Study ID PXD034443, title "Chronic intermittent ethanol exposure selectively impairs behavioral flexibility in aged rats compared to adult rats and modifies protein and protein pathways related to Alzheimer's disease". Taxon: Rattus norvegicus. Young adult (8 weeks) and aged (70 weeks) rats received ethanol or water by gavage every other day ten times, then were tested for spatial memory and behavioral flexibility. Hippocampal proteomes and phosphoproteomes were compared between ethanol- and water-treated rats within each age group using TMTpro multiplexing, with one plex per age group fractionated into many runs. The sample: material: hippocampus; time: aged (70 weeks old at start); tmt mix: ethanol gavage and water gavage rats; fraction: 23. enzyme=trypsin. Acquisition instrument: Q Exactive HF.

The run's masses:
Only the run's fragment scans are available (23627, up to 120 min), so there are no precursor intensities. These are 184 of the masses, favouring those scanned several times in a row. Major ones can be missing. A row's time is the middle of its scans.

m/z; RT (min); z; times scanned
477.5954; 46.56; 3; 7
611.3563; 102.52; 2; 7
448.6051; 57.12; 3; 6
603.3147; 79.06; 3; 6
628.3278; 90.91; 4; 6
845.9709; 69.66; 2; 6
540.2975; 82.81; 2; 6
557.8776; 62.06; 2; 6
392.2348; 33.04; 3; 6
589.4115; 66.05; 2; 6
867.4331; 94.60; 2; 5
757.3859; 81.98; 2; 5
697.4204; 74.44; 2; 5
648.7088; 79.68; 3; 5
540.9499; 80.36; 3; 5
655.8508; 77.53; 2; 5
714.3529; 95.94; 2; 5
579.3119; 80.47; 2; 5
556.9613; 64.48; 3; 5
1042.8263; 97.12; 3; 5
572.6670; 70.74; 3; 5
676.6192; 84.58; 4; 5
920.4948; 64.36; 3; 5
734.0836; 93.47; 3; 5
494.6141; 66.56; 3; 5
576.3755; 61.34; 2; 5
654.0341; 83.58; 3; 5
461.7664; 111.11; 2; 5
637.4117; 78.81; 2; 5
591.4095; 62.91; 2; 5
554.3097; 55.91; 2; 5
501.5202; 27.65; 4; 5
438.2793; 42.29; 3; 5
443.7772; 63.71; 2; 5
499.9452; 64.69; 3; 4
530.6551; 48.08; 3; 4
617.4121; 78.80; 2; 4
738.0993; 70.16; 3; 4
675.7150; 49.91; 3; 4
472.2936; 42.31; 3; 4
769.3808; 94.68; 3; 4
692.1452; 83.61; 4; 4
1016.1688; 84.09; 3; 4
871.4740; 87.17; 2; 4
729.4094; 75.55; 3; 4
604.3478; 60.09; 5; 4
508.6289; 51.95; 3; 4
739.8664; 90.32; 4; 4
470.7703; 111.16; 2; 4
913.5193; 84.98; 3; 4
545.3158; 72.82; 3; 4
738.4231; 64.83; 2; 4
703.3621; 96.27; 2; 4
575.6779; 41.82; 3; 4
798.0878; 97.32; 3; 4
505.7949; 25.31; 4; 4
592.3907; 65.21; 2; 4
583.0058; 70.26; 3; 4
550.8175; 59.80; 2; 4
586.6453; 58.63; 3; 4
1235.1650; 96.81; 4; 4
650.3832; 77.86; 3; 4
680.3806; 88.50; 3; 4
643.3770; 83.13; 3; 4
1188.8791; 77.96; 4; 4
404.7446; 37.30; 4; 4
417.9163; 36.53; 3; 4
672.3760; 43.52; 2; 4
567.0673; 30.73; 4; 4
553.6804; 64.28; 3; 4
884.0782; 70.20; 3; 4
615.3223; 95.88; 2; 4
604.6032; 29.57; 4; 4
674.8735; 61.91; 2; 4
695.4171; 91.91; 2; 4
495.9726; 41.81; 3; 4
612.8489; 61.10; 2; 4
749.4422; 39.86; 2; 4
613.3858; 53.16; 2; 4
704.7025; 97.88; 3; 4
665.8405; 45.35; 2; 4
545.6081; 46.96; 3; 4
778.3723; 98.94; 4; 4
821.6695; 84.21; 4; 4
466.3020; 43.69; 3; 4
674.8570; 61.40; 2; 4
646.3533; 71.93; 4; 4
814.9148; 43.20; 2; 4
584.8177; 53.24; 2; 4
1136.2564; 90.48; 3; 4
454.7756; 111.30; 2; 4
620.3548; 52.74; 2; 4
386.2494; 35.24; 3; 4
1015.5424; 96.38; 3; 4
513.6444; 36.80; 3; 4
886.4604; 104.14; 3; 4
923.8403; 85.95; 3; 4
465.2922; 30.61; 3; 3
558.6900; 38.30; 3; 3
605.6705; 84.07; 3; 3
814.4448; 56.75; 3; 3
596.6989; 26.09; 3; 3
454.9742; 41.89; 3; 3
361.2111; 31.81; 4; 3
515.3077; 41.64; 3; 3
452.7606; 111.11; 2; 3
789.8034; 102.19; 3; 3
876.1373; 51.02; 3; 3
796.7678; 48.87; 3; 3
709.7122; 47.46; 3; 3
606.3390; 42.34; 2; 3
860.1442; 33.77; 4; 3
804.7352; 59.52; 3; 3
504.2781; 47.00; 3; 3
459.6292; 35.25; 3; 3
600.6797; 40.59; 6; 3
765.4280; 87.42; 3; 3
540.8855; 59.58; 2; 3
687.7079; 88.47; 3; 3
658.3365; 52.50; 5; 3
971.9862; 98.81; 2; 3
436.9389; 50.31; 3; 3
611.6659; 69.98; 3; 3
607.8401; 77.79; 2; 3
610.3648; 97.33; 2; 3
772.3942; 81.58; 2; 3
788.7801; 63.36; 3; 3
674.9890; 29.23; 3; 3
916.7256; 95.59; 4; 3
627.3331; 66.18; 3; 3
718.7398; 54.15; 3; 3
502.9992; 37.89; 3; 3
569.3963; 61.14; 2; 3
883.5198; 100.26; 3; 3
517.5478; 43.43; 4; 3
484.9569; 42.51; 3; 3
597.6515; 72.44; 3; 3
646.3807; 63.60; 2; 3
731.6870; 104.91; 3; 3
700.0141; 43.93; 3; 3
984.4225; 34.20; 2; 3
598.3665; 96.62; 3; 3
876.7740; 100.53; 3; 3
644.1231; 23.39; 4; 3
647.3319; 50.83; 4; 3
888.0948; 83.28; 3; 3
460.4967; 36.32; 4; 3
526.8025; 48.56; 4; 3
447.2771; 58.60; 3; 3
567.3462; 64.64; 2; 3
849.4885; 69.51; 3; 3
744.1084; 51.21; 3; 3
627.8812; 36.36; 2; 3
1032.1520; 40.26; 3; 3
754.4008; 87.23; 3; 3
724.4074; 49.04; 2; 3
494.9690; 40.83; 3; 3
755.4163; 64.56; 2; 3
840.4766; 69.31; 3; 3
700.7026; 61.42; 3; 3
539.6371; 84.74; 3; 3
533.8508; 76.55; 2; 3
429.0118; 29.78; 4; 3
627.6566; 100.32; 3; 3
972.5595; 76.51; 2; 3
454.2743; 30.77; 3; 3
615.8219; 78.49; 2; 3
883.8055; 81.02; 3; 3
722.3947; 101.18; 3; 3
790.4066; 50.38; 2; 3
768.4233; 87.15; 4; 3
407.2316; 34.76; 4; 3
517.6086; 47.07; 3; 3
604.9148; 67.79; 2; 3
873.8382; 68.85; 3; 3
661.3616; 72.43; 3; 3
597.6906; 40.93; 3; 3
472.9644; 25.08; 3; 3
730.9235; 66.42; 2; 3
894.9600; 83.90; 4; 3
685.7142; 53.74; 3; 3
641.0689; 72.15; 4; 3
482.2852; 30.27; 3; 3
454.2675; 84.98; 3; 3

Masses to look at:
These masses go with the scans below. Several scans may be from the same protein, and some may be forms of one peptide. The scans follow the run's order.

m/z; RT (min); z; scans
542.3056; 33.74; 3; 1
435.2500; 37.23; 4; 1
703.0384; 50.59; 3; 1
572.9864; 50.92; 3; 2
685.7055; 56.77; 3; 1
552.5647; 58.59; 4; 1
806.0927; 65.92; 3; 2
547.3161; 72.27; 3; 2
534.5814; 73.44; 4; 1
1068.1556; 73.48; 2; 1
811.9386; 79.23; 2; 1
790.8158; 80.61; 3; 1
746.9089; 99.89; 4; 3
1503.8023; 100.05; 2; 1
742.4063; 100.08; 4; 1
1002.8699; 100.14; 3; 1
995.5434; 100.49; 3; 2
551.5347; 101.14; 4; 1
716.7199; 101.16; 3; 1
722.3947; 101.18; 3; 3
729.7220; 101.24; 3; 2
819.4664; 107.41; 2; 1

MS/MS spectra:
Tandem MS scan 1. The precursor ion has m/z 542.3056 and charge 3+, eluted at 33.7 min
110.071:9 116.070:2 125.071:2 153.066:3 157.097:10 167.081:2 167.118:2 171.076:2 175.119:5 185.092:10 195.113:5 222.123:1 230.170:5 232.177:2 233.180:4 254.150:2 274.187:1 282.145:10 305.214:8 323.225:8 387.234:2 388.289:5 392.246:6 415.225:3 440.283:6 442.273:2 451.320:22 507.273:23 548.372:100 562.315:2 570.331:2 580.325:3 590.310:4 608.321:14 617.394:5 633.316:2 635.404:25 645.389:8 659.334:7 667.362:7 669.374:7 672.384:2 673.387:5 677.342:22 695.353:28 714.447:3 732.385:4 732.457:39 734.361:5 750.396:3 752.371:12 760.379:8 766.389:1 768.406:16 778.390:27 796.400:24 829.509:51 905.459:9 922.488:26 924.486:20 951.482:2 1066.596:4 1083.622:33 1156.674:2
Rank 1: (tmtpro)-SDTSTPPSPK(tmtpro) (firm)
Peak identities:
110.071 9 ?
116.070 2 ?
125.071 2 ?
153.066 3 ?
157.097 10 int(PS-CO)
167.081 2 int(PS-H2O)
167.118 2 int(PP-CO)
171.076 2 ?
175.119 5 ?
185.092 10 int(PS)
195.113 5 int(PP)
222.123 1 ?
230.170 5 ?
232.177 2 ?
233.180 4 ?
254.150 2 ?
274.187 1 ?
282.145 10 int(PPS)
305.214 8 cleaved tag
323.225 8 ?
387.234 2 ?
388.289 5 ?
392.246 6 b1+
415.225 3 ?
440.283 6 ?
442.273 2 ?
451.320 22 y1+
507.273 23 b2+
548.372 100 y2+
562.315 2 ?
570.331 2 ?
580.325 3 a3+
590.310 4 b3-H2O+
608.321 14 b3+
617.394 5 y3-H2O+
633.316 2 ?
635.404 25 y3+
645.389 8 ?
659.334 7 ?
667.362 7 a4+
669.374 7 ?
672.384 2 ?
673.387 5 ?
677.342 22 b4-H2O+
695.353 28 b4+
714.447 3 y4-H2O+
732.385 4 ?
732.457 39 y4+
734.361 5 ?
750.396 3 ?
752.371 12 ?
760.379 8 ?
766.389 1 ?
768.406 16 a5+
778.390 27 b5-H2O+
796.400 24 b5+
829.509 51 y5+
905.459 9 ?
922.488 26 ?
924.486 20 ?
951.482 2 ?
1066.596 4 ?
1083.622 33 ?
1156.674 2 ?

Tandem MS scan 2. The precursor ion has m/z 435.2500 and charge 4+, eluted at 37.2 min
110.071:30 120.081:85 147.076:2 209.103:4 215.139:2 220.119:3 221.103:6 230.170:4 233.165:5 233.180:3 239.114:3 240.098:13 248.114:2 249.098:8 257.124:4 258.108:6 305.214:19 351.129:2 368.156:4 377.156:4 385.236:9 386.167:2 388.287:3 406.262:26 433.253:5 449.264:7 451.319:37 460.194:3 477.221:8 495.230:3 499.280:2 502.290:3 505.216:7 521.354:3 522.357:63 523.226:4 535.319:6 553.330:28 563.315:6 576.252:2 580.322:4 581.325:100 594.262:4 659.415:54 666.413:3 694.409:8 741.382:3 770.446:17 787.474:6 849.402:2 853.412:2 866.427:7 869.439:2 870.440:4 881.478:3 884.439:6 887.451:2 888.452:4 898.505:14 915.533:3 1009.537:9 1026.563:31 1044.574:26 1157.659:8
Rank 1: (tmtpro)-EFIEQQHAK(tmtpro) (firm)
Peak identities:
110.071 30 imm H
120.081 85 imm F
147.076 2 ?
209.103 4 int(HA)
215.139 2 ?
220.119 3 ?
221.103 6 ?
230.170 4 ?
233.165 5 ?
233.180 3 ?
239.114 3 ?
240.098 13 int(EQ-H2O)
248.114 2 ?
249.098 8 ?
257.124 4 int(QQ)
258.108 6 int(EQ)
305.214 19 cleaved tag
351.129 2 ?
368.156 4 int(EQQ-H2O)
377.156 4 ?
385.236 9 ?
386.167 2 int(EQQ)
388.287 3 ?
406.262 26 a1+
433.253 5 ?
449.264 7 ?
451.319 37 y1+
460.194 3 ?
477.221 8 ?
495.230 3 ?
499.280 2 ?
502.290 3 ?
505.216 7 ?
521.354 3 ?
522.357 63 y2+
523.226 4 int(EQQH)
535.319 6 ?
553.330 28 a2+
563.315 6 b2-H2O+
576.252 2 ?
580.322 4 ?
581.325 100 b2+
594.262 4 ?
659.415 54 y3+
666.413 3 a3+
694.409 8 b3+
741.382 3 ?
770.446 17 y4-NH3+
787.474 6 y4+
849.402 2 ?
853.412 2 ?
866.427 7 ?
869.439 2 ?
870.440 4 ?
881.478 3 ?
884.439 6 ?
887.451 2 ?
888.452 4 ?
898.505 14 y5-NH3+
915.533 3 y5+
1009.537 9 ?
1026.563 31 y6-H2O+
1044.574 26 y6+
1157.659 8 y7+

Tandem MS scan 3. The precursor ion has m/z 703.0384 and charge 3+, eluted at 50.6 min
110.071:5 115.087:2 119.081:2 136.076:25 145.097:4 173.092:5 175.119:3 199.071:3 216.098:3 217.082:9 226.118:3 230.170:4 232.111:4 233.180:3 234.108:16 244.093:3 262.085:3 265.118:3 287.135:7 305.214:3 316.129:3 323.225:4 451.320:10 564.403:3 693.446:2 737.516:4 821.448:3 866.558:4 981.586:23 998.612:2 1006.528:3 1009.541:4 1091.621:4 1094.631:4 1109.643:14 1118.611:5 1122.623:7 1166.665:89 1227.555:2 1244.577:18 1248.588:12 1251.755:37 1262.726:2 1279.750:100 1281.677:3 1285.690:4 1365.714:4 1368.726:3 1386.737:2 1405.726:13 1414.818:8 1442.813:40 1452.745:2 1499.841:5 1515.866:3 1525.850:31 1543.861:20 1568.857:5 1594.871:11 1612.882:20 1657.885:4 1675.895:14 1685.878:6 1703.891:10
Rank 1: (tmtpro)-K(tmtpro)EDQGIYTC(cam)VATN (firm)
Peak identities:
110.071 5 ?
115.087 2 ?
119.081 2 ?
136.076 25 imm Y
145.097 4 int(AT-CO)
173.092 5 int(AT)
175.119 3 ?
199.071 3 ?
216.098 3 y2-H2O+
217.082 9 y2-NH3+
226.118 3 ?
230.170 4 ?
232.111 4 ?
233.180 3 ?
234.108 16 y2+
244.093 3 int(DQ)
262.085 3 int(TC(cam))
265.118 3 int(YT)
287.135 7 y3-H2O+
305.214 3 cleaved tag
316.129 3 ?
323.225 4 ?
451.320 10 ?
564.403 3 ?
693.446 2 ?
737.516 4 b1+
821.448 3 ?
866.558 4 b2+
981.586 23 b3+
998.612 2 ?
1006.528 3 ?
1009.541 4 ?
1091.621 4 ?
1094.631 4 ?
1109.643 14 b4+
1118.611 5 ?
1122.623 7 ?
1166.665 89 b5+
1227.555 2 ?
1244.577 18 ?
1248.588 12 ?
1251.755 37 a6+
1262.726 2 b6-NH3+
1279.750 100 b6+
1281.677 3 ?
1285.690 4 ?
1365.714 4 ?
1368.726 3 ?
1386.737 2 ?
1405.726 13 ?
1414.818 8 a7+
1442.813 40 b7+
1452.745 2 ?
1499.841 5 ?
1515.866 3 a8+
1525.850 31 b8-H2O+
1543.861 20 b8+
1568.857 5 ?
1594.871 11 ?
1612.882 20 ?
1657.885 4 ?
1675.895 14 a9+
1685.878 6 b9-H2O+
1703.891 10 b9+

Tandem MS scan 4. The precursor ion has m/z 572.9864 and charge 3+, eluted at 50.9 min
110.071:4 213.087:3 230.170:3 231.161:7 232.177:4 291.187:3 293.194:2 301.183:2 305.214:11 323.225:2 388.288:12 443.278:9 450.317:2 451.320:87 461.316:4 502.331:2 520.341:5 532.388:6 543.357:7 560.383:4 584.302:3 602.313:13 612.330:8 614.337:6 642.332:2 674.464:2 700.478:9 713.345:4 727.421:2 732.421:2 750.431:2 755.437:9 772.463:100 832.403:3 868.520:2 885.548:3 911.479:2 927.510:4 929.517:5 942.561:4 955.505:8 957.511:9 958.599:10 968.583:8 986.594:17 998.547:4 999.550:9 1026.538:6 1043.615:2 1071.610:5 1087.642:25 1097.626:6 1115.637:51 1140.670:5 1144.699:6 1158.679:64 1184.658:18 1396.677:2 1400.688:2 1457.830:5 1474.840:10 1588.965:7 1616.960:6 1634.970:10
Rank 1: (tmtpro)-RVPDITEC(triox)K(tmtpro) (good)
Peak identities:
110.071 4 ?
213.087 3 int(PD)
230.170 3 ?
231.161 7 b1++
232.177 4 ?
291.187 3 ?
293.194 2 ?
301.183 2 ?
305.214 11 cleaved tag
323.225 2 ?
388.288 12 ?
443.278 9 b5++
450.317 2 ?
451.320 87 y1+
461.316 4 b1+
502.331 2 ?
520.341 5 ?
532.388 6 a2+
543.357 7 b2-NH3+
560.383 4 b2+
584.302 3 y2-H2O+
602.313 13 y2+
612.330 8 ?
614.337 6 ?
642.332 2 ?
674.464 2 ?
700.478 9 ?
713.345 4 y3-H2O+
727.421 2 ?
732.421 2 ?
750.431 2 ?
755.437 9 b4-NH3+
772.463 100 b4+
832.403 3 y4+
868.520 2 b5-NH3+
885.548 3 b5+
911.479 2 ?
927.510 4 ?
929.517 5 ?
942.561 4 ?
955.505 8 ?
957.511 9 ?
958.599 10 a6+
968.583 8 b6-H2O+
986.594 17 b6+
998.547 4 ?
999.550 9 ?
1026.538 6 ?
1043.615 2 ?
1071.610 5 ?
1087.642 25 a7+
1097.626 6 b7-H2O+
1115.637 51 b7+
1140.670 5 ?
1144.699 6 ?
1158.679 64 ?
1184.658 18 ?
1396.677 2 ?
1400.688 2 ?
1457.830 5 ?
1474.840 10 ?
1588.965 7 ?
1616.960 6 ?
1634.970 10 ?

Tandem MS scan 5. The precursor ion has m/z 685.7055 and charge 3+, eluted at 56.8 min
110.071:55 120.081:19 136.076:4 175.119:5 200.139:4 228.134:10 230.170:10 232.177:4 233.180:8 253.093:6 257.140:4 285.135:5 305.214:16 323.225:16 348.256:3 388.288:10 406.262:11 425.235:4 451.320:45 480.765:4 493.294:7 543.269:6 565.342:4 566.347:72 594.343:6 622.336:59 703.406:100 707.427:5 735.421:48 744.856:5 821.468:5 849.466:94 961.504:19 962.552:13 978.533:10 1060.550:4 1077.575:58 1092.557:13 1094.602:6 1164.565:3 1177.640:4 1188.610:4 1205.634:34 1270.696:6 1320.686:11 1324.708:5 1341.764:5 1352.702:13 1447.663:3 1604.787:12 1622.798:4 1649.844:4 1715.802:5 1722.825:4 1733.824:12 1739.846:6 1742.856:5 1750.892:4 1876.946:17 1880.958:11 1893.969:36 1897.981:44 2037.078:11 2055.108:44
Rank 1: (tmtpro)-TSELNLDQFHDK(tmtpro) (firm)
Peak identities:
110.071 55 imm H
120.081 19 imm F
136.076 4 ?
175.119 5 ?
200.139 4 int(LN-CO)
228.134 10 int(LN)
230.170 10 ?
232.177 4 ?
233.180 8 ?
253.093 6 int(HD)
257.140 4 int(FH-CO)
285.135 5 int(FH)
305.214 16 cleaved tag
323.225 16 ?
348.256 3 ?
388.288 10 ?
406.262 11 b1+
425.235 4 ?
451.320 45 y1+
480.765 4 y5-H2O++
493.294 7 b2+
543.269 6 ?
565.342 4 ?
566.347 72 y2+
594.343 6 a3+
622.336 59 b3+
703.406 100 y3+
707.427 5 a4+
735.421 48 b4+
744.856 5 ?
821.468 5 a5+
849.466 94 b5+
961.504 19 y5-NH3+
962.552 13 b6+
978.533 10 y5+
1060.550 4 b7-NH3+
1077.575 58 b7+
1092.557 13 ?
1094.602 6 ?
1164.565 3 ?
1177.640 4 a8+
1188.610 4 b8-NH3+
1205.634 34 b8+
1270.696 6 ?
1320.686 11 y8+
1324.708 5 a9+
1341.764 5 ?
1352.702 13 b9+
1447.663 3 ?
1604.787 12 b11+
1622.798 4 ?
1649.844 4 y11+
1715.802 5 ?
1722.825 4 ?
1733.824 12 ?
1739.846 6 ?
1742.856 5 ?
1750.892 4 ?
1876.946 17 ?
1880.958 11 ?
1893.969 36 ?
1897.981 44 ?
2037.078 11 ?
2055.108 44 precursor+

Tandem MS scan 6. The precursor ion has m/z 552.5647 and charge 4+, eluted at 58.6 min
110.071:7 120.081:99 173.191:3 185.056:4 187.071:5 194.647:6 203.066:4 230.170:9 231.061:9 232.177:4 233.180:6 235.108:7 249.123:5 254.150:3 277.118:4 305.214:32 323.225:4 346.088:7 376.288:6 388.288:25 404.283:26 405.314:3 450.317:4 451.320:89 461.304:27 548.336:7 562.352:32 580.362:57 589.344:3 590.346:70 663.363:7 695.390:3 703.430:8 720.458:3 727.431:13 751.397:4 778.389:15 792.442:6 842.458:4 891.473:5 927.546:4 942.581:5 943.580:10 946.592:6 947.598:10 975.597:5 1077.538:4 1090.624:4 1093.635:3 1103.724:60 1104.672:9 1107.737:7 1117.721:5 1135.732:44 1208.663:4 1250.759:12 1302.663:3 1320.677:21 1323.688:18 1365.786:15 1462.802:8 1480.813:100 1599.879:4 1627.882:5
Rank 1: (tmtpro)-VGELK(tmtpro)DDDFEK(tmtpro) (firm)
Peak identities:
110.071 7 ?
120.081 99 imm F
173.191 3 ?
185.056 4 ?
187.071 5 int(GE)
194.647 6 ?
203.066 4 int(DD-CO)
230.170 9 ?
231.061 9 int(DD)
232.177 4 ?
233.180 6 ?
235.108 7 ?
249.123 5 int(FE-CO)
254.150 3 ?
277.118 4 int(FE)
305.214 32 cleaved tag
323.225 4 ?
346.088 7 int(DDD)
376.288 6 a1+
388.288 25 ?
404.283 26 b1+
405.314 3 ?
450.317 4 ?
451.320 89 y1+
461.304 27 b2+
548.336 7 int(K(tmtpro)D)
562.352 32 a3+
580.362 57 y2+
589.344 3 ?
590.346 70 b3+
663.363 7 int(K(tmtpro)DD)
695.390 3 ?
703.430 8 b4+
720.458 3 ?
727.431 13 y3+
751.397 4 ?
778.389 15 int(K(tmtpro)DDD)
792.442 6 ?
842.458 4 y4+
891.473 5 ?
927.546 4 ?
942.581 5 ?
943.580 10 ?
946.592 6 ?
947.598 10 ?
975.597 5 ?
1077.538 4 ?
1090.624 4 ?
1093.635 3 ?
1103.724 60 ?
1104.672 9 ?
1107.737 7 a5+
1117.721 5 b5-H2O+
1135.732 44 b5+
1208.663 4 ?
1250.759 12 b6+
1302.663 3 ?
1320.677 21 ?
1323.688 18 ?
1365.786 15 b7+
1462.802 8 b8-H2O+
1480.813 100 b8+
1599.879 4 y8-H2O+
1627.882 5 b9+

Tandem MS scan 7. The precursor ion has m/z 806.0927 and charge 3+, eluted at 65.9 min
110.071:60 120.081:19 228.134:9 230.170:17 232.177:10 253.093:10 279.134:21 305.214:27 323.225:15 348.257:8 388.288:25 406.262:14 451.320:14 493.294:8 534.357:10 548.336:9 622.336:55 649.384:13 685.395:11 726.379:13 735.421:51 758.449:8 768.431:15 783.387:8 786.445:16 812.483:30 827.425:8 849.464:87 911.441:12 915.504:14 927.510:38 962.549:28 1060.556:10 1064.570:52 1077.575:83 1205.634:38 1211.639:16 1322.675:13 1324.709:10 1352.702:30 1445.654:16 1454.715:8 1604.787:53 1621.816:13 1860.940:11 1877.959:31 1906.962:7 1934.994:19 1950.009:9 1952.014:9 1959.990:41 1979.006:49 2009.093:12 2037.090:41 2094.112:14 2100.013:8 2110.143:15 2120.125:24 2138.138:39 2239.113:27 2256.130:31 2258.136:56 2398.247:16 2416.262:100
Against scan 5, this peptide measures about 361.16 Da heavier. Recurring here: that scan's b3+, b4+, b5+, b6+, b7+, b8+, b9+ and b11+. Shifted by that mass: scan 5's y1+ to 812.483 (y4+ here), y2+ to 927.510 (y5+ here), y3+ to 1064.570 (y6+ here).
Rank 1: (tmtpro)-TSELNLDQFHDK(tmtpro)TPY (firm)
Peak identities:
110.071 60 imm H
120.081 19 imm F
228.134 9 int(LN)
230.170 17 ?
232.177 10 ?
253.093 10 int(HD)
279.134 21 y2+
305.214 27 cleaved tag
323.225 15 ?
348.257 8 ?
388.288 25 ?
406.262 14 b1+
451.320 14 ?
493.294 8 b2+
534.357 10 int(K(tmtpro)T)
548.336 9 int(DK(tmtpro))
622.336 55 b3+
649.384 13 int(DK(tmtpro)T)
685.395 11 int(HDK(tmtpro))
726.379 13 ?
735.421 51 b4+
758.449 8 ?
768.431 15 ?
783.387 8 ?
786.445 16 int(HDK(tmtpro)T)
812.483 30 y4+
827.425 8 ?
849.464 87 b5+
911.441 12 ?
915.504 14 ?
927.510 38 y5+
962.549 28 b6+
1060.556 10 b7-NH3+
1064.570 52 y6+
1077.575 83 b7+
1205.634 38 b8+
1211.639 16 y7+
1322.675 13 y8-NH3+
1324.709 10 a9+
1352.702 30 b9+
1445.654 16 ?
1454.715 8 y9+
1604.787 53 b11+
1621.816 13 ?
1860.940 11 ?
1877.959 31 ?
1906.962 7 y13-NH3+
1934.994 19 ?
1950.009 9 ?
1952.014 9 ?
1959.990 41 ?
1979.006 49 ?
2009.093 12 a12+
2037.090 41 b12+
2094.112 14 ?
2100.013 8 ?
2110.143 15 a13+
2120.125 24 b13-H2O+
2138.138 39 b13+
2239.113 27 ?
2256.130 31 ?
2258.136 56 ?
2398.247 16 ?
2416.262 100 precursor+

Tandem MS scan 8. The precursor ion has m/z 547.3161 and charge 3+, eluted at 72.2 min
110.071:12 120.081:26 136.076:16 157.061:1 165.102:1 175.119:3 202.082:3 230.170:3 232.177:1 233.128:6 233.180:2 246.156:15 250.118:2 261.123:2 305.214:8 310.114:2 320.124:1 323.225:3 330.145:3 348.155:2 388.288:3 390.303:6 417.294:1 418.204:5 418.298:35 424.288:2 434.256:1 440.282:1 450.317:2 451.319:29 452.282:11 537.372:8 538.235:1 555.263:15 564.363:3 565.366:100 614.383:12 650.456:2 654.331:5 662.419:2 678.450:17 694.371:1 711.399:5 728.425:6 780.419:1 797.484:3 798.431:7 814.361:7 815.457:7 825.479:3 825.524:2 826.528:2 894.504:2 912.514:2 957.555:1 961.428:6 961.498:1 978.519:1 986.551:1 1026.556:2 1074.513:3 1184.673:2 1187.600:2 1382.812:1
Rank 1: (tmtpro)-LFPYSNYK(tmtpro) (firm)
Peak identities:
110.071 12 ?
120.081 26 imm F
136.076 16 imm Y
157.061 1 ?
165.102 1 ?
175.119 3 ?
202.082 3 int(SN)
230.170 3 ?
232.177 1 ?
233.128 6 int(PY-CO)
233.180 2 ?
246.156 15 ?
250.118 2 ?
261.123 2 int(PY)
305.214 8 cleaved tag
310.114 2 ?
320.124 1 ?
323.225 3 ?
330.145 3 int(PYS-H2O)
348.155 2 int(PYS)
388.288 3 ?
390.303 6 a1+
417.294 1 ?
418.204 5 ?
418.298 35 b1+
424.288 2 ?
434.256 1 ?
440.282 1 ?
450.317 2 ?
451.319 29 y1+
452.282 11 ?
537.372 8 a2+
538.235 1 ?
555.263 15 ?
564.363 3 ?
565.366 100 b2+
614.383 12 y2+
650.456 2 ?
654.331 5 ?
662.419 2 b3+
678.450 17 ?
694.371 1 ?
711.399 5 y3-NH3+
728.425 6 y3+
780.419 1 ?
797.484 3 a4+
798.431 7 y4-NH3+
814.361 7 ?
815.457 7 y4+
825.479 3 b4+
825.524 2 ?
826.528 2 ?
894.504 2 b5-H2O+
912.514 2 b5+
957.555 1 ?
961.428 6 ?
961.498 1 y5-NH3+
978.519 1 y5+
986.551 1 ?
1026.556 2 b6+
1074.513 3 ?
1184.673 2 ?
1187.600 2 ?
1382.812 1 ?
Probable co-eluting peptide: (tmtpro)-FLLFC(cam)VHGDAR (3+, m/z 546.96): y1+ 175.119 | y2+ 246.156 | y4+ 418.204 | y5+ 555.263 | y6+ 654.331 | b3+ 678.450 | y7+ 814.361 | y8+ 961.428 | y9+ 1074.513 | y10+ 1187.600

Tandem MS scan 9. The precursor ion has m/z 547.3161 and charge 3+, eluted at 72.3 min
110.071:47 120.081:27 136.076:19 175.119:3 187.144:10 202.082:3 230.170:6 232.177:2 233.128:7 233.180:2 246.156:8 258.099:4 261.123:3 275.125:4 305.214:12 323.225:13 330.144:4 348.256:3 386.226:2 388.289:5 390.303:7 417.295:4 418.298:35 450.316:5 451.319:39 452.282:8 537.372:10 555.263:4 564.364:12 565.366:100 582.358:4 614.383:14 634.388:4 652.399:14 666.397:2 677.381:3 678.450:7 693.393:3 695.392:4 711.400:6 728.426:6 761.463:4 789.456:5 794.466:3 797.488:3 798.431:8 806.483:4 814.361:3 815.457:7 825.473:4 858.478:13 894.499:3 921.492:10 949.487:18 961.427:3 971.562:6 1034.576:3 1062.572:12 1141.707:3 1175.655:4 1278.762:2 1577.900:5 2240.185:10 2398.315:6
Same precursor as scan 8 and at about the same time. The peaks in common include that scan's b1+, b2+, y1+, y2+, y3+ and y4+.
Rank 1: (tmtpro)-LFPYSNYK(tmtpro) (firm)
Peak identities:
110.071 47 ?
120.081 27 imm F
136.076 19 imm Y
175.119 3 ?
187.144 10 ?
202.082 3 int(SN)
230.170 6 ?
232.177 2 ?
233.128 7 int(PY-CO)
233.180 2 ?
246.156 8 ?
258.099 4 ?
261.123 3 int(PY)
275.125 4 ?
305.214 12 cleaved tag
323.225 13 ?
330.144 4 ?
348.256 3 ?
386.226 2 ?
388.289 5 ?
390.303 7 a1+
417.295 4 ?
418.298 35 b1+
450.316 5 ?
451.319 39 y1+
452.282 8 ?
537.372 10 a2+
555.263 4 ?
564.364 12 ?
565.366 100 b2+
582.358 4 ?
614.383 14 y2+
634.388 4 ?
652.399 14 ?
666.397 2 ?
677.381 3 ?
678.450 7 ?
693.393 3 ?
695.392 4 ?
711.400 6 y3-NH3+
728.426 6 y3+
761.463 4 ?
789.456 5 ?
794.466 3 ?
797.488 3 ?
798.431 8 y4-NH3+
806.483 4 ?
814.361 3 ?
815.457 7 y4+
825.473 4 ?
858.478 13 ?
894.499 3 b5-H2O+
921.492 10 ?
949.487 18 ?
961.427 3 ?
971.562 6 ?
1034.576 3 ?
1062.572 12 ?
1141.707 3 ?
1175.655 4 ?
1278.762 2 ?
1577.900 5 ?
2240.185 10 ?
2398.315 6 ?
Probable co-eluting peptide: (tmtpro)-FLLFC(cam)VHGDAR (3+, m/z 546.96): y1+ 175.119 | y2+ 246.156 | y5+ 555.263 | b3+ 678.450 | y7+ 814.361 | y8+ 961.427

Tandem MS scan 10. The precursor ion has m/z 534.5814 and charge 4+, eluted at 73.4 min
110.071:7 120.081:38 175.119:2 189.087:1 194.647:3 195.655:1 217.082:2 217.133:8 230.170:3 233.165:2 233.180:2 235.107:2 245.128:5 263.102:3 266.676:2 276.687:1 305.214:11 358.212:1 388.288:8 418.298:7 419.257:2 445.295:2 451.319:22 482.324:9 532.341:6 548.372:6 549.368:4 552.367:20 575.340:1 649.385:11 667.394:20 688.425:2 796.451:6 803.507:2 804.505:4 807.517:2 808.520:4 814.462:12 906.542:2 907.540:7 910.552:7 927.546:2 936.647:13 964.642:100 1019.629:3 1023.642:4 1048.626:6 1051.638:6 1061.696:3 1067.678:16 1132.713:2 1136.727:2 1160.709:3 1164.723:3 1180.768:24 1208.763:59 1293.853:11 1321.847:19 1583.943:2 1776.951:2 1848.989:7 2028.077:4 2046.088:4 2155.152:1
Rank 1: (tmtpro)-LNK(tmtpro)PFLFDTK(tmtpro) (firm)
Peak identities:
110.071 7 ?
120.081 38 imm F
175.119 2 ?
189.087 1 int(DT-CO)
194.647 3 ?
195.655 1 ?
217.082 2 int(DT)
217.133 8 int(PF-CO)
230.170 3 ?
233.165 2 ?
233.180 2 ?
235.107 2 int(FD-CO)
245.128 5 int(PF)
263.102 3 int(FD)
266.676 2 ?
276.687 1 y2++
305.214 11 cleaved tag
358.212 1 int(PFL)
388.288 8 ?
418.298 7 b1+
419.257 2 ?
445.295 2 ?
451.319 22 y1+
482.324 9 ?
532.341 6 b2+
548.372 6 ?
549.368 4 ?
552.367 20 y2+
575.340 1 ?
649.385 11 y3-H2O+
667.394 20 y3+
688.425 2 ?
796.451 6 y4-H2O+
803.507 2 ?
804.505 4 ?
807.517 2 ?
808.520 4 ?
814.462 12 y4+
906.542 2 ?
907.540 7 ?
910.552 7 ?
927.546 2 y5+
936.647 13 a3+
964.642 100 b3+
1019.629 3 ?
1023.642 4 ?
1048.626 6 ?
1051.638 6 ?
1061.696 3 b4+
1067.678 16 ?
1132.713 2 ?
1136.727 2 ?
1160.709 3 ?
1164.723 3 ?
1180.768 24 a5+
1208.763 59 b5+
1293.853 11 a6+
1321.847 19 b6+
1583.943 2 b8+
1776.951 2 ?
1848.989 7 ?
2028.077 4 ?
2046.088 4 ?
2155.152 1 ?

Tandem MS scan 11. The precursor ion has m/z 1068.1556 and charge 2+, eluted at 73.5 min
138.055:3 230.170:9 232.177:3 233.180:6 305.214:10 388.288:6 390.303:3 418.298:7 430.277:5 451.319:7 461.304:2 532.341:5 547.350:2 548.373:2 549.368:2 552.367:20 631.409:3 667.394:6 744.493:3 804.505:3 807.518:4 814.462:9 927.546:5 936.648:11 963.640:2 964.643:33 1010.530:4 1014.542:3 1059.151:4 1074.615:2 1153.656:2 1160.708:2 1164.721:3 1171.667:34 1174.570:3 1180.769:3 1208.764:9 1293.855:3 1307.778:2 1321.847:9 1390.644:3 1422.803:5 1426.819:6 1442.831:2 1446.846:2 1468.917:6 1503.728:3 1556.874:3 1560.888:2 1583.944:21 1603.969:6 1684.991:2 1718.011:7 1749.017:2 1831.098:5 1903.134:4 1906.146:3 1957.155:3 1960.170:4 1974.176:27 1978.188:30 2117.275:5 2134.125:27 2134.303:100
The same neutral mass as scan 10, in a different charge state and at about the same time. Shared peaks include that scan's b5+, b6+, b8+, y1+, y2+, y3+, y4+ and y5+.
Rank 1: (tmtpro)-LNK(tmtpro)PFLFDTK(tmtpro) (firm)
Peak identities:
138.055 3 ?
230.170 9 ?
232.177 3 ?
233.180 6 ?
305.214 10 cleaved tag
388.288 6 ?
390.303 3 a1+
418.298 7 b1+
430.277 5 ?
451.319 7 y1+
461.304 2 ?
532.341 5 b2+
547.350 2 ?
548.373 2 ?
549.368 2 ?
552.367 20 y2+
631.409 3 ?
667.394 6 y3+
744.493 3 ?
804.505 3 ?
807.518 4 ?
814.462 9 y4+
927.546 5 y5+
936.648 11 a3+
963.640 2 ?
964.643 33 b3+
1010.530 4 ?
1014.542 3 ?
1059.151 4 precursor-H2O++
1074.615 2 y6+
1153.656 2 y7-H2O+
1160.708 2 ?
1164.721 3 ?
1171.667 34 y7+
1174.570 3 ?
1180.769 3 a5+
1208.764 9 b5+
1293.855 3 a6+
1307.778 2 ?
1321.847 9 b6+
1390.644 3 ?
1422.803 5 ?
1426.819 6 ?
1442.831 2 ?
1446.846 2 ?
1468.917 6 b7+
1503.728 3 ?
1556.874 3 ?
1560.888 2 ?
1583.944 21 b8+
1603.969 6 y8+
1684.991 2 b9+
1718.011 7 y9+
1749.017 2 ?
1831.098 5 ?
1903.134 4 ?
1906.146 3 ?
1957.155 3 ?
1960.170 4 ?
1974.176 27 ?
1978.188 30 ?
2117.275 5 ?
2134.125 27 ?
2134.303 100 ?

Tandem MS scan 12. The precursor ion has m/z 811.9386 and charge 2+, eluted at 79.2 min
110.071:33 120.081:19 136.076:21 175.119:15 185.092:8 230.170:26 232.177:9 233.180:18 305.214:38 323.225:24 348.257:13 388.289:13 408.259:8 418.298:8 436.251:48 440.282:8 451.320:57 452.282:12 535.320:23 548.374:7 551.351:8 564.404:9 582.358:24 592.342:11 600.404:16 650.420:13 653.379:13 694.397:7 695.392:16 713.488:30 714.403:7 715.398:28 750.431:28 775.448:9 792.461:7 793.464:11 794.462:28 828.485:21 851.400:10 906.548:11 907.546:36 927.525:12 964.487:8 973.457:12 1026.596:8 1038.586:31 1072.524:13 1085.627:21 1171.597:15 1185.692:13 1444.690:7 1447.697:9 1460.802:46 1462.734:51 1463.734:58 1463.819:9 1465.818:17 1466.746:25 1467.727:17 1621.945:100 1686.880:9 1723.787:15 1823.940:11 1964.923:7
Rank 1: (tmtpro)-FVVYNVYMAGR (good)
Peak identities:
110.071 33 ?
120.081 19 imm F
136.076 21 imm Y
175.119 15 y1+
185.092 8 ?
230.170 26 ?
232.177 9 ?
233.180 18 ?
305.214 38 cleaved tag
323.225 24 ?
348.257 13 ?
388.289 13 ?
408.259 8 ?
418.298 8 ?
436.251 48 ?
440.282 8 ?
451.320 57 ?
452.282 12 b1+
535.320 23 ?
548.374 7 ?
551.351 8 b2+
564.404 9 ?
582.358 24 ?
592.342 11 ?
600.404 16 ?
650.420 13 b3+
653.379 13 ?
694.397 7 ?
695.392 16 ?
713.488 30 ?
714.403 7 ?
715.398 28 ?
750.431 28 ?
775.448 9 ?
792.461 7 ?
793.464 11 ?
794.462 28 ?
828.485 21 ?
851.400 10 ?
906.548 11 ?
907.546 36 ?
927.525 12 b5+
964.487 8 ?
973.457 12 y8+
1026.596 8 b6+
1038.586 31 ?
1072.524 13 y9+
1085.627 21 ?
1171.597 15 y10+
1185.692 13 ?
1444.690 7 ?
1447.697 9 ?
1460.802 46 ?
1462.734 51 ?
1463.734 58 ?
1463.819 9 ?
1465.818 17 ?
1466.746 25 ?
1467.727 17 ?
1621.945 100 ?
1686.880 9 ?
1723.787 15 ?
1823.940 11 ?
1964.923 7 ?

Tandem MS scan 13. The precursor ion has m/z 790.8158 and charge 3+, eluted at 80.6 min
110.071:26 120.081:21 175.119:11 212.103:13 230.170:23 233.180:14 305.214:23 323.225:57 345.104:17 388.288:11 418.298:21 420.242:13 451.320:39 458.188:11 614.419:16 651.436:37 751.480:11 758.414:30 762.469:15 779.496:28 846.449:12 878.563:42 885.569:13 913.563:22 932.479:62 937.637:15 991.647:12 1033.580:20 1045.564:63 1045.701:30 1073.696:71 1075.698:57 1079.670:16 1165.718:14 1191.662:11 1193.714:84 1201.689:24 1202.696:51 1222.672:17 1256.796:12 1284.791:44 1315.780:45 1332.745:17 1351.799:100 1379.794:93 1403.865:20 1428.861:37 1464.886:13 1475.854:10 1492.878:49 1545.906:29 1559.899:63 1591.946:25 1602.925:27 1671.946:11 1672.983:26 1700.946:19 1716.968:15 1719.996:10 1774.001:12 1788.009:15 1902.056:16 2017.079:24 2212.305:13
Rank 1: (tmtpro)-DK(tmtpro)INNWIVQLSK(tmtpro) (firm)
Peak identities:
110.071 26 ?
120.081 21 ?
175.119 11 ?
212.103 13 ?
230.170 23 ?
233.180 14 ?
305.214 23 cleaved tag
323.225 57 ?
345.104 17 ?
388.288 11 ?
418.298 21 ?
420.242 13 b1+
451.320 39 y1+
458.188 11 ?
614.419 16 ?
651.436 37 y3+
751.480 11 ?
758.414 30 ?
762.469 15 y4-NH3+
779.496 28 y4+
846.449 12 ?
878.563 42 y5+
885.569 13 ?
913.563 22 ?
932.479 62 ?
937.637 15 a3+
991.647 12 y6+
1033.580 20 ?
1045.564 63 ?
1045.701 30 ?
1073.696 71 ?
1075.698 57 ?
1079.670 16 b4+
1165.718 14 a5+
1191.662 11 ?
1193.714 84 b5+
1201.689 24 ?
1202.696 51 ?
1222.672 17 ?
1256.796 12 ?
1284.791 44 ?
1315.780 45 ?
1332.745 17 ?
1351.799 100 a6+
1379.794 93 b6+
1403.865 20 ?
1428.861 37 ?
1464.886 13 a7+
1475.854 10 b7-NH3+
1492.878 49 b7+
1545.906 29 ?
1559.899 63 ?
1591.946 25 b8+
1602.925 27 ?
1671.946 11 ?
1672.983 26 ?
1700.946 19 ?
1716.968 15 ?
1719.996 10 b9+
1774.001 12 ?
1788.009 15 ?
1902.056 16 ?
2017.079 24 ?
2212.305 13 ?

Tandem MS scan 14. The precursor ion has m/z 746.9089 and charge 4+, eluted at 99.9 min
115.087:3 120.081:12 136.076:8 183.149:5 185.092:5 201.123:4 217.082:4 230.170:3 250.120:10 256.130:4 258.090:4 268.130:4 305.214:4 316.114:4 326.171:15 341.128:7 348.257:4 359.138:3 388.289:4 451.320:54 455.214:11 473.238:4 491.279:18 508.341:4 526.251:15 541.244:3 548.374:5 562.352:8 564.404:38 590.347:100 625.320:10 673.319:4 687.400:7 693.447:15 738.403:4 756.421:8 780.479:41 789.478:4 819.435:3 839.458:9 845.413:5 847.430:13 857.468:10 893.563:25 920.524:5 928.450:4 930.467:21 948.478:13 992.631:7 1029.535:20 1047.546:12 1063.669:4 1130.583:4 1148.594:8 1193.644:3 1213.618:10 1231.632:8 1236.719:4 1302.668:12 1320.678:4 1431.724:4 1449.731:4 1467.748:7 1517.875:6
Rank 1: (tmtpro)-GEVPC(cam)TVTTAFPLDEAVLSELK(tmtpro) (firm)
Peak identities:
115.087 3 ?
120.081 12 imm F
136.076 8 ?
183.149 5 ?
185.092 5 ?
201.123 4 int(TV)
217.082 4 int(SE)
230.170 3 ?
250.120 10 ?
256.130 4 ?
258.090 4 int(PC(cam))
268.130 4 ?
305.214 4 cleaved tag
316.114 4 int(DEA)
326.171 15 int(EVP)
341.128 7 int(PC(cam)T-H2O)
348.257 4 ?
359.138 3 int(PC(cam)T)
388.289 4 ?
451.320 54 y1+
455.214 11 int(PLDE)
473.238 4 int(FPLD)
491.279 18 b2+
508.341 4 ?
526.251 15 int(PLDEA)
541.244 3 ?
548.374 5 ?
562.352 8 a3+
564.404 38 y2+
590.347 100 b3+
625.320 10 int(PLDEAV)
673.319 4 ?
687.400 7 b4+
693.447 15 y3+
738.403 4 ?
756.421 8 ?
780.479 41 y4+
789.478 4 ?
819.435 3 a5+
839.458 9 ?
845.413 5 ?
847.430 13 b5+
857.468 10 ?
893.563 25 y5+
920.524 5 ?
928.450 4 ?
930.467 21 b6-H2O+
948.478 13 b6+
992.631 7 y6+
1029.535 20 b7-H2O+
1047.546 12 b7+
1063.669 4 y7+
1130.583 4 b8-H2O+
1148.594 8 b8+
1193.644 3 ?
1213.618 10 ?
1231.632 8 b9-H2O+
1236.719 4 ?
1302.668 12 b10-H2O+
1320.678 4 b10+
1431.724 4 ?
1449.731 4 b11-H2O+
1467.748 7 b11+
1517.875 6 y11+

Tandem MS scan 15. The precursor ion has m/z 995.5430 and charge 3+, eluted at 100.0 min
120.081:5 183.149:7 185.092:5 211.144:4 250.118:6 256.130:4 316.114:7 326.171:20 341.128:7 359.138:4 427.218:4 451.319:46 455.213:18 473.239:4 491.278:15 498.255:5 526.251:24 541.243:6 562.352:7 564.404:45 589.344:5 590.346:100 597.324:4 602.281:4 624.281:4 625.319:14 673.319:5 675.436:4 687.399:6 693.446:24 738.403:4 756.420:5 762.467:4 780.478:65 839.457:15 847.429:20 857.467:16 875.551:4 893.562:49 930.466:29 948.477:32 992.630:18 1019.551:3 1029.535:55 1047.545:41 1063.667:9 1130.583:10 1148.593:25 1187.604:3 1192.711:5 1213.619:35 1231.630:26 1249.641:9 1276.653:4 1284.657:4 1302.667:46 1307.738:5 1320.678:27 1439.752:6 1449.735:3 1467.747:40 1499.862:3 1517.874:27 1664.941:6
Same neutral mass as scan 14, at another charge and at about the same time. Shared peaks include that scan's y1+, y2+, y3+, y4+, y5+, y6+, y7+ and y11+.
Rank 1: (tmtpro)-GEVPC(cam)TVTTAFPLDEAVLSELK(tmtpro) (firm)
Peak identities:
120.081 5 imm F
183.149 7 int(PL-CO)
185.092 5 ?
211.144 4 int(PL)
250.118 6 ?
256.130 4 ?
316.114 7 int(DEA)
326.171 20 int(EVP)
341.128 7 int(PC(cam)T-H2O)
359.138 4 int(PC(cam)T)
427.218 4 ?
451.319 46 y1+
455.213 18 int(PLDE)
473.239 4 int(FPLD)
491.278 15 b2+
498.255 5 ?
526.251 24 int(PLDEA)
541.243 6 ?
562.352 7 a3+
564.404 45 y2+
589.344 5 ?
590.346 100 b3+
597.324 4 ?
602.281 4 ?
624.281 4 ?
625.319 14 int(PLDEAV)
673.319 5 ?
675.436 4 y3-H2O+
687.399 6 b4+
693.446 24 y3+
738.403 4 ?
756.420 5 ?
762.467 4 y4-H2O+
780.478 65 y4+
839.457 15 ?
847.429 20 b5+
857.467 16 ?
875.551 4 y5-H2O+
893.562 49 y5+
930.466 29 b6-H2O+
948.477 32 b6+
992.630 18 y6+
1019.551 3 a7+
1029.535 55 b7-H2O+
1047.545 41 b7+
1063.667 9 y7+
1130.583 10 b8-H2O+
1148.593 25 b8+
1187.604 3 ?
1192.711 5 y8+
1213.619 35 ?
1231.630 26 b9-H2O+
1249.641 9 b9+
1276.653 4 ?
1284.657 4 ?
1302.667 46 b10-H2O+
1307.738 5 y9+
1320.678 27 b10+
1439.752 6 a11+
1449.735 3 b11-H2O+
1467.747 40 b11+
1499.862 3 y11-H2O+
1517.874 27 y11+
1664.941 6 y12+

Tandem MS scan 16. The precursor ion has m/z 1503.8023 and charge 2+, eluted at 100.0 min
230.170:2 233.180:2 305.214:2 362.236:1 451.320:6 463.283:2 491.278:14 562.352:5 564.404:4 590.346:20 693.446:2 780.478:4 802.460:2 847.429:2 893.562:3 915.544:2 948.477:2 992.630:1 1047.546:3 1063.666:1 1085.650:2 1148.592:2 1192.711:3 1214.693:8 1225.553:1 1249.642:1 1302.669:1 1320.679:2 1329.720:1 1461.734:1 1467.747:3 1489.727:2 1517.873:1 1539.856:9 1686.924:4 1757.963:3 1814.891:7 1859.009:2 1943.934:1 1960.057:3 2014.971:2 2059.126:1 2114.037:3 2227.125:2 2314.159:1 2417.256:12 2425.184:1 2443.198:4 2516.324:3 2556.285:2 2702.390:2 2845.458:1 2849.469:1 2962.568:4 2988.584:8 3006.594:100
Against scan 15, the neutral mass is about 21.98 Da heavier. Shared peaks include that scan's y1+, y2+, y3+, y4+, y5+, y6+, y7+ and y8+. Moved by the same mass: scan 15's y9+ to 1329.720, y11+ to 1539.856, y12+ to 1686.924.
Rank 1: (tmtpro)-GEVPC(cam)TVTTAFPLDEAVLSELK(tmtpro) + a sodium ion in place of a proton (+21.982 Da) (site open) (good)
Peak identities:
230.170 2 ?
233.180 2 ?
305.214 2 cleaved tag
362.236 1 b1+
451.320 6 y1+
463.283 2 a2+
491.278 14 b2+
562.352 5 a3+
564.404 4 y2+
590.346 20 b3+
693.446 2 y3+
780.478 4 y4+
802.460 2 ?
847.429 2 b5+
893.562 3 y5+
915.544 2 ?
948.477 2 b6+
992.630 1 y6+
1047.546 3 b7+
1063.666 1 y7+
1085.650 2 ?
1148.592 2 b8+
1192.711 3 y8+
1214.693 8 ?
1225.553 1 ?
1249.642 1 b9+
1302.669 1 b10-H2O+
1320.679 2 b10+
1329.720 1 y9+
1461.734 1 ?
1467.747 3 b11+
1489.727 2 ?
1517.873 1 ?
1539.856 9 y11+
1686.924 4 y12+
1757.963 3 y13+
1814.891 7 b14+
1859.009 2 y14+
1943.934 1 b15+
1960.057 3 y15+
2014.971 2 b16+
2059.126 1 y16+
2114.037 3 b17+
2227.125 2 b18+
2314.159 1 b19+
2417.256 12 y19+
2425.184 1 b20-H2O+
2443.198 4 b20+
2516.324 3 y20+
2556.285 2 b21+
2702.390 2 ?
2845.458 1 ?
2849.469 1 ?
2962.568 4 ?
2988.584 8 ?
3006.594 100 precursor+

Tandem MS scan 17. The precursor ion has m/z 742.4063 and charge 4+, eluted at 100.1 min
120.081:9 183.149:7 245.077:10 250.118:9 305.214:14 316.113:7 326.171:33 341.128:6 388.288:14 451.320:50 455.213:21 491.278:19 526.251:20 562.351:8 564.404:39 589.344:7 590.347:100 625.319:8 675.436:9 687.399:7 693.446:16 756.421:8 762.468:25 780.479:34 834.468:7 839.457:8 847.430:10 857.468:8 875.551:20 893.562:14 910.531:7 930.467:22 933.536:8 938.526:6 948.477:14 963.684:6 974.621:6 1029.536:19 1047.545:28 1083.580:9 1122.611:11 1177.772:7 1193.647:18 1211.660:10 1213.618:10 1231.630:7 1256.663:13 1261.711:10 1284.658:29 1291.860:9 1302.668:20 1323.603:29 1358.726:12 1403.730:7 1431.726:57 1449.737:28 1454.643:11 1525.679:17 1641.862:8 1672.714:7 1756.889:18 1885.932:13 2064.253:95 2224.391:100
Rank 1: not identified

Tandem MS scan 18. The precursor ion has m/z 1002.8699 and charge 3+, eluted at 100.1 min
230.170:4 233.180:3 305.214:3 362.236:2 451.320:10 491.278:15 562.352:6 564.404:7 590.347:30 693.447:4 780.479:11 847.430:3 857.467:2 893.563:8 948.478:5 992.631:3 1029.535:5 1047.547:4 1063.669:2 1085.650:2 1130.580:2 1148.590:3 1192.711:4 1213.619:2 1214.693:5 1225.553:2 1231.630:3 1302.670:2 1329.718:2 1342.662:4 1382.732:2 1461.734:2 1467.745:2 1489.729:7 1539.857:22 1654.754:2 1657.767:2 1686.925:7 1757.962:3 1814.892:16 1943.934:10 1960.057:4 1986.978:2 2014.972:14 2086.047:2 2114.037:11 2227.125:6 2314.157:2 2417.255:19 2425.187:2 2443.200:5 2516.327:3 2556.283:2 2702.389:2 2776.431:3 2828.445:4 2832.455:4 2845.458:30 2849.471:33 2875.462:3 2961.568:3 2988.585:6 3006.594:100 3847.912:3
Same neutral mass as scan 16, at another charge and at about the same time. Shared peaks include that scan's y8+, y9+, y11+, y12+, y13+, y15+, y19+ and y20+.
Rank 1: (tmtpro)-GEVPC(cam)TVTTAFPLDEAVLSELK(tmtpro) plus a sodium ion in place of a proton (+21.982 Da), site not determined (good)
Peak identities:
230.170 4 ?
233.180 3 ?
305.214 3 cleaved tag
362.236 2 b1+
451.320 10 y1+
491.278 15 b2+
562.352 6 a3+
564.404 7 y2+
590.347 30 b3+
693.447 4 y3+
780.479 11 y4+
847.430 3 b5+
857.467 2 ?
893.563 8 y5+
948.478 5 b6+
992.631 3 y6+
1029.535 5 b7-H2O+
1047.547 4 b7+
1063.669 2 y7+
1085.650 2 ?
1130.580 2 b8-H2O+
1148.590 3 b8+
1192.711 4 y8+
1213.619 2 ?
1214.693 5 ?
1225.553 2 ?
1231.630 3 b9-H2O+
1302.670 2 b10-H2O+
1329.718 2 y9+
1342.662 4 ?
1382.732 2 ?
1461.734 2 ?
1467.745 2 b11+
1489.729 7 ?
1539.857 22 y11+
1654.754 2 ?
1657.767 2 ?
1686.925 7 y12+
1757.962 3 y13+
1814.892 16 b14+
1943.934 10 b15+
1960.057 4 y15+
1986.978 2 a16+
2014.972 14 b16+
2086.047 2 a17+
2114.037 11 b17+
2227.125 6 b18+
2314.157 2 b19+
2417.255 19 y19+
2425.187 2 b20-H2O+
2443.200 5 b20+
2516.327 3 y20+
2556.283 2 b21+
2702.389 2 ?
2776.431 3 ?
2828.445 4 ?
2832.455 4 ?
2845.458 30 ?
2849.471 33 ?
2875.462 3 ?
2961.568 3 ?
2988.585 6 ?
3006.594 100 precursor+
3847.912 3 ?

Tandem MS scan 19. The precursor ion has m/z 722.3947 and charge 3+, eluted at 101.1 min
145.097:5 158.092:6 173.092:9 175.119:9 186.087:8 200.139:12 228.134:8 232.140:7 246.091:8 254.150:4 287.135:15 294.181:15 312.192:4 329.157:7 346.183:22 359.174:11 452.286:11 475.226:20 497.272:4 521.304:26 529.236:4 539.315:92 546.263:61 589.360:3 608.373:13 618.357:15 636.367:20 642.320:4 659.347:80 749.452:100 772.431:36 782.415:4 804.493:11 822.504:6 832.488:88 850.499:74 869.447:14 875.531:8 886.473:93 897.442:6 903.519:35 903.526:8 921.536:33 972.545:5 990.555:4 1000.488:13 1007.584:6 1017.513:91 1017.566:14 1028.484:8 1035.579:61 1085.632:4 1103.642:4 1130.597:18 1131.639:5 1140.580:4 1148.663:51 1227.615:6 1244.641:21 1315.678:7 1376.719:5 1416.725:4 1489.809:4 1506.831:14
Rank 1: (tmtpro)-FSPLTANLMNLLAENGR (firm)
Peak identities:
145.097 5 int(TA-CO)
158.092 6 y1-NH3+
173.092 9 int(TA)
175.119 9 y1+
186.087 8 int(AN)
200.139 12 int(NL-CO)
228.134 8 int(NL)
232.140 7 y2+
246.091 8 int(MN)
254.150 4 ?
287.135 15 int(TAN)
294.181 15 int(PLT-H2O)
312.192 4 int(PLT)
329.157 7 y3-NH3+
346.183 22 y3+
359.174 11 int(NLM)
452.286 11 b1+
475.226 20 y4+
497.272 4 int(PLTAN)
521.304 26 b2-H2O+
529.236 4 y5-NH3+
539.315 92 b2+
546.263 61 y5+
589.360 3 ?
608.373 13 a3+
618.357 15 b3-H2O+
636.367 20 b3+
642.320 4 y6-NH3+
659.347 80 y6+
749.452 100 b4+
772.431 36 y7+
782.415 4 ?
804.493 11 ?
822.504 6 a5+
832.488 88 b5-H2O+
850.499 74 b5+
869.447 14 y8-NH3+
875.531 8 ?
886.473 93 y8+
897.442 6 ?
903.519 35 ?
903.526 8 b6-H2O+
921.536 33 b6+
972.545 5 ?
990.555 4 ?
1000.488 13 y9-NH3+
1007.584 6 a7+
1017.513 91 y9+
1017.566 14 b7-H2O+
1028.484 8 ?
1035.579 61 b7+
1085.632 4 ?
1103.642 4 ?
1130.597 18 y10+
1131.639 5 b8-NH3+
1140.580 4 ?
1148.663 51 b8+
1227.615 6 y11-NH3+
1244.641 21 y11+
1315.678 7 y12+
1376.719 5 b10-NH3+
1416.725 4 y13+
1489.809 4 b11-NH3+
1506.831 14 b11+

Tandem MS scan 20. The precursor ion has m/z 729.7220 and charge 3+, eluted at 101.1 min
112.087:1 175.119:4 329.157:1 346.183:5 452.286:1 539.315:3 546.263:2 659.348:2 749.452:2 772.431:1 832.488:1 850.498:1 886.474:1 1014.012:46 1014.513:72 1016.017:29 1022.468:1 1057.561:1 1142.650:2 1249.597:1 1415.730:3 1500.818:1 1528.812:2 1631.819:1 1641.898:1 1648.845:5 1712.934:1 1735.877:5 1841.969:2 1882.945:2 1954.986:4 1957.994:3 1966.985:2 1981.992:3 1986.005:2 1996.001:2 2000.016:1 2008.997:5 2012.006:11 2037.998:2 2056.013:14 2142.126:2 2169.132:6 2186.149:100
Rank 1: no confident match

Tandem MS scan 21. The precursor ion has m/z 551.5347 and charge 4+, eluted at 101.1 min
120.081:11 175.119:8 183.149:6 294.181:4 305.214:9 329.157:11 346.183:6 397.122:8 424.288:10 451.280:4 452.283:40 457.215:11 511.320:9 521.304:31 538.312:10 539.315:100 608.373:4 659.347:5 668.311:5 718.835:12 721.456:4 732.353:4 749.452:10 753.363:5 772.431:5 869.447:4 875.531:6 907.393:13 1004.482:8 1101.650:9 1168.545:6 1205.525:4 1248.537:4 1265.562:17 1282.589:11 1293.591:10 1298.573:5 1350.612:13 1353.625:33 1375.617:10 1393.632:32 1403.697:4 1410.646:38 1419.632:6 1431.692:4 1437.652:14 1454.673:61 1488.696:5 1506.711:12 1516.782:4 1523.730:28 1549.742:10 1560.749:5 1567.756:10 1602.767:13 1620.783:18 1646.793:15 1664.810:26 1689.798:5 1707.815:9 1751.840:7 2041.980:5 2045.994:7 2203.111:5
Rank 1: no reliable match

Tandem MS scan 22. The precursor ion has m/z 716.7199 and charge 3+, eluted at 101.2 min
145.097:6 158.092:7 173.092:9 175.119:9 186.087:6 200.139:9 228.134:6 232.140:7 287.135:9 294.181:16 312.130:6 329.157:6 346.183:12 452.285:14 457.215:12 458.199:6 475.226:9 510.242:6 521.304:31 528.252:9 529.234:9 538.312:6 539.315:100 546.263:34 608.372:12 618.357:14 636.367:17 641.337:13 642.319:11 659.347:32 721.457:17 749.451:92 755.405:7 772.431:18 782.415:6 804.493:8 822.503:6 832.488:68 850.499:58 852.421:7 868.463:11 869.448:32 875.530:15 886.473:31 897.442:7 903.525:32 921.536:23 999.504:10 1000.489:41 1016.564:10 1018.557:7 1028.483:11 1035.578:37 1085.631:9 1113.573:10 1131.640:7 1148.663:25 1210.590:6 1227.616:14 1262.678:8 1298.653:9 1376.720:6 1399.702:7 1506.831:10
Relative to scan 19, this peptide measures about 17.02 Da lighter. Shared peaks include that scan's b8+, y1+, y2+, y3+, y4+, y5+, y6+ and y7+. Shifted by that mass: scan 19's y8+ to 869.448, y9+ to 1000.489, y10+ to 1113.573, y11+ to 1227.616, y12+ to 1298.653.
Rank 1: (tmtpro)-FSPLTANLMN(-nh3)LLAENGR (fair)
Peak identities:
145.097 6 int(TA-CO)
158.092 7 y1-NH3+
173.092 9 int(TA)
175.119 9 y1+
186.087 6 int(AN)
200.139 9 int(NL-CO)
228.134 6 int(NL)
232.140 7 y2+
287.135 9 int(TAN)
294.181 16 ?
312.130 6 ?
329.157 6 y3-NH3+
346.183 12 y3+
452.285 14 b1+
457.215 12 y4-H2O+
458.199 6 y4-NH3+
475.226 9 y4+
510.242 6 ?
521.304 31 b2-H2O+
528.252 9 y5-H2O+
529.234 9 y5-NH3+
538.312 6 ?
539.315 100 b2+
546.263 34 y5+
608.372 12 a3+
618.357 14 b3-H2O+
636.367 17 b3+
641.337 13 y6-H2O+
642.319 11 y6-NH3+
659.347 32 y6+
721.457 17 a4+
749.451 92 b4+
755.405 7 y7-NH3+
772.431 18 y7+
782.415 6 ?
804.493 8 ?
822.503 6 a5+
832.488 68 b5-H2O+
850.499 58 b5+
852.421 7 y8-NH3+
868.463 11 ?
869.448 32 y8+
875.530 15 ?
886.473 31 ?
897.442 7 ?
903.525 32 b6-H2O+
921.536 23 b6+
999.504 10 ?
1000.489 41 y9+
1016.564 10 ?
1018.557 7 b7-NH3+
1028.483 11 ?
1035.578 37 b7+
1085.631 9 ?
1113.573 10 y10+
1131.640 7 b8-NH3+
1148.663 25 b8+
1210.590 6 y11-NH3+
1227.616 14 y11+
1262.678 8 b9-NH3+
1298.653 9 y12+
1376.720 6 b10+
1399.702 7 y13+
1506.831 10 ?

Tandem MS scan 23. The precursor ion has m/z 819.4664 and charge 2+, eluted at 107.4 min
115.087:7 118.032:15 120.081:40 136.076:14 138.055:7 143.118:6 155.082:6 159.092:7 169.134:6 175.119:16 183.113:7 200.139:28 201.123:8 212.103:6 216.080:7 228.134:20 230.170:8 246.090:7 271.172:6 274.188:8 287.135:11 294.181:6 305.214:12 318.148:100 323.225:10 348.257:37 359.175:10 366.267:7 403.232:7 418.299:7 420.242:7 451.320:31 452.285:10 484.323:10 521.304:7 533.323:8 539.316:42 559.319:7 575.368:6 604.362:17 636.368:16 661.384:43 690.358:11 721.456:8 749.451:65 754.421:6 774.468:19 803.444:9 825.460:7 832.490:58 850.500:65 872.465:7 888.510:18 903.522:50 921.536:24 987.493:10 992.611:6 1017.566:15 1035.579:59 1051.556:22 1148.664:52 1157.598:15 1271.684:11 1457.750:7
Relative to scan 19, this peptide measures about 527.24 Da lighter. Shared peaks include that scan's b1+, b2+, b3+, b4+, b5+, b6+, b7+ and b8+.
Rank 1: (tmtpro)-FSPLTANLMNLL (firm)
Peak identities:
115.087 7 ?
118.032 15 ?
120.081 40 imm F
136.076 14 ?
138.055 7 ?
143.118 6 ?
155.082 6 ?
159.092 7 ?
169.134 6 ?
175.119 16 ?
183.113 7 ?
200.139 28 int(NL-CO)
201.123 8 ?
212.103 6 ?
216.080 7 ?
228.134 20 int(NL)
230.170 8 ?
246.090 7 int(MN)
271.172 6 ?
274.188 8 ?
287.135 11 int(TAN)
294.181 6 ?
305.214 12 cleaved tag
318.148 100 ?
323.225 10 ?
348.257 37 ?
359.175 10 int(NLM)
366.267 7 ?
403.232 7 ?
418.299 7 ?
420.242 7 ?
451.320 31 ?
452.285 10 b1+
484.323 10 ?
521.304 7 b2-H2O+
533.323 8 ?
539.316 42 b2+
559.319 7 ?
575.368 6 ?
604.362 17 ?
636.368 16 b3+
661.384 43 ?
690.358 11 ?
721.456 8 a4+
749.451 65 b4+
754.421 6 ?
774.468 19 ?
803.444 9 ?
825.460 7 ?
832.490 58 b5-H2O+
850.500 65 b5+
872.465 7 ?
888.510 18 ?
903.522 50 b6-H2O+
921.536 24 b6+
987.493 10 ?
992.611 6 ?
1017.566 15 b7-H2O+
1035.579 59 b7+
1051.556 22 ?
1148.664 52 b8+
1157.598 15 ?
1271.684 11 ?
1457.750 7 ?

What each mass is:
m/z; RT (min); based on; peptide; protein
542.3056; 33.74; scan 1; (tmtpro)-SDTSTPPSPK(tmtpro); Canx
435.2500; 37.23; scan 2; (tmtpro)-EFIEQQHAK(tmtpro); Ndufb10
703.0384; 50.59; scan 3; (tmtpro)-K(tmtpro)EDQGIYTC(cam)VATN; Nfasc
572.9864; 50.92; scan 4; (tmtpro)-RVPDITEC(triox)K(tmtpro); Ndufb10
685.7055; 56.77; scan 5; (tmtpro)-TSELNLDQFHDK(tmtpro); Canx
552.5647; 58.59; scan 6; (tmtpro)-VGELK(tmtpro)DDDFEK(tmtpro); Map2k1
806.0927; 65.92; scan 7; (tmtpro)-TSELNLDQFHDK(tmtpro)TPY; Canx
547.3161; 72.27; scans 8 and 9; (tmtpro)-LFPYSNYK(tmtpro); a variant or close relative of Nfasc
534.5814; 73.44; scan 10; (tmtpro)-LNK(tmtpro)PFLFDTK(tmtpro); Canx
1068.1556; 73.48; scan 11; (tmtpro)-LNK(tmtpro)PFLFDTK(tmtpro); Canx
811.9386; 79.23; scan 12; (tmtpro)-FVVYNVYMAGR; Snx27
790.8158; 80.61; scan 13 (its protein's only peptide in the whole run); (tmtpro)-DK(tmtpro)INNWIVQLSK(tmtpro); Usf2 (rests on one peptide)
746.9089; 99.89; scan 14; (tmtpro)-GEVPC(cam)TVTTAFPLDEAVLSELK(tmtpro); Atp5po
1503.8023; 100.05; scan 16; (tmtpro)-GEVPC(cam)TVTTAFPLDEAVLSELK(tmtpro) and a sodium ion in place of a proton (+21.982 Da), position not fixed by the fragments; Atp5po
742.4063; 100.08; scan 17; no label; -
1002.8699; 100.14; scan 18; (tmtpro)-GEVPC(cam)TVTTAFPLDEAVLSELK(tmtpro) with a sodium ion in place of a proton (+21.982 Da); the site is not settled; Atp5po
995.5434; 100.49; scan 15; (tmtpro)-GEVPC(cam)TVTTAFPLDEAVLSELK(tmtpro); Atp5po
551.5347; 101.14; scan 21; no label; -
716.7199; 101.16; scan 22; (tmtpro)-FSPLTANLMN(-nh3)LLAENGR (uncertain); Atp5po, if the peptide is right
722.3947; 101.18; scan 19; (tmtpro)-FSPLTANLMNLLAENGR; Atp5po
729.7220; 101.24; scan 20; no label; -
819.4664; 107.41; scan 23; (tmtpro)-FSPLTANLMNLL; Atp5po

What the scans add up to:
- Scans 1, 5, 7, 10 and 11: 4 peptides of Calnexin (Canx, P35565). These scans cover residues 49-58, 136-145 and 172-186 of its 591 residues.
- Scans 2 and 4: 2 peptides of NADH dehydrogenase [ubiquinone] 1 beta subcomplex subunit 10 (Ndufb10, A6HCX0). These scans cover residues 50-58 and 70-78 of its 176 residues.
- Scans 3, 8 and 9: 2 peptides of Neurofascin (Nfasc, P97685) or of its close relatives.
- Scans 14, 15, 16, 18, 19 and 23: 3 peptides of ATP synthase peripheral stalk subunit OSCP, mitochondrial (Atp5po, Q06647). These scans cover residues 101-117 and 137-158 of its 213 residues. Scan 22 may belong here too.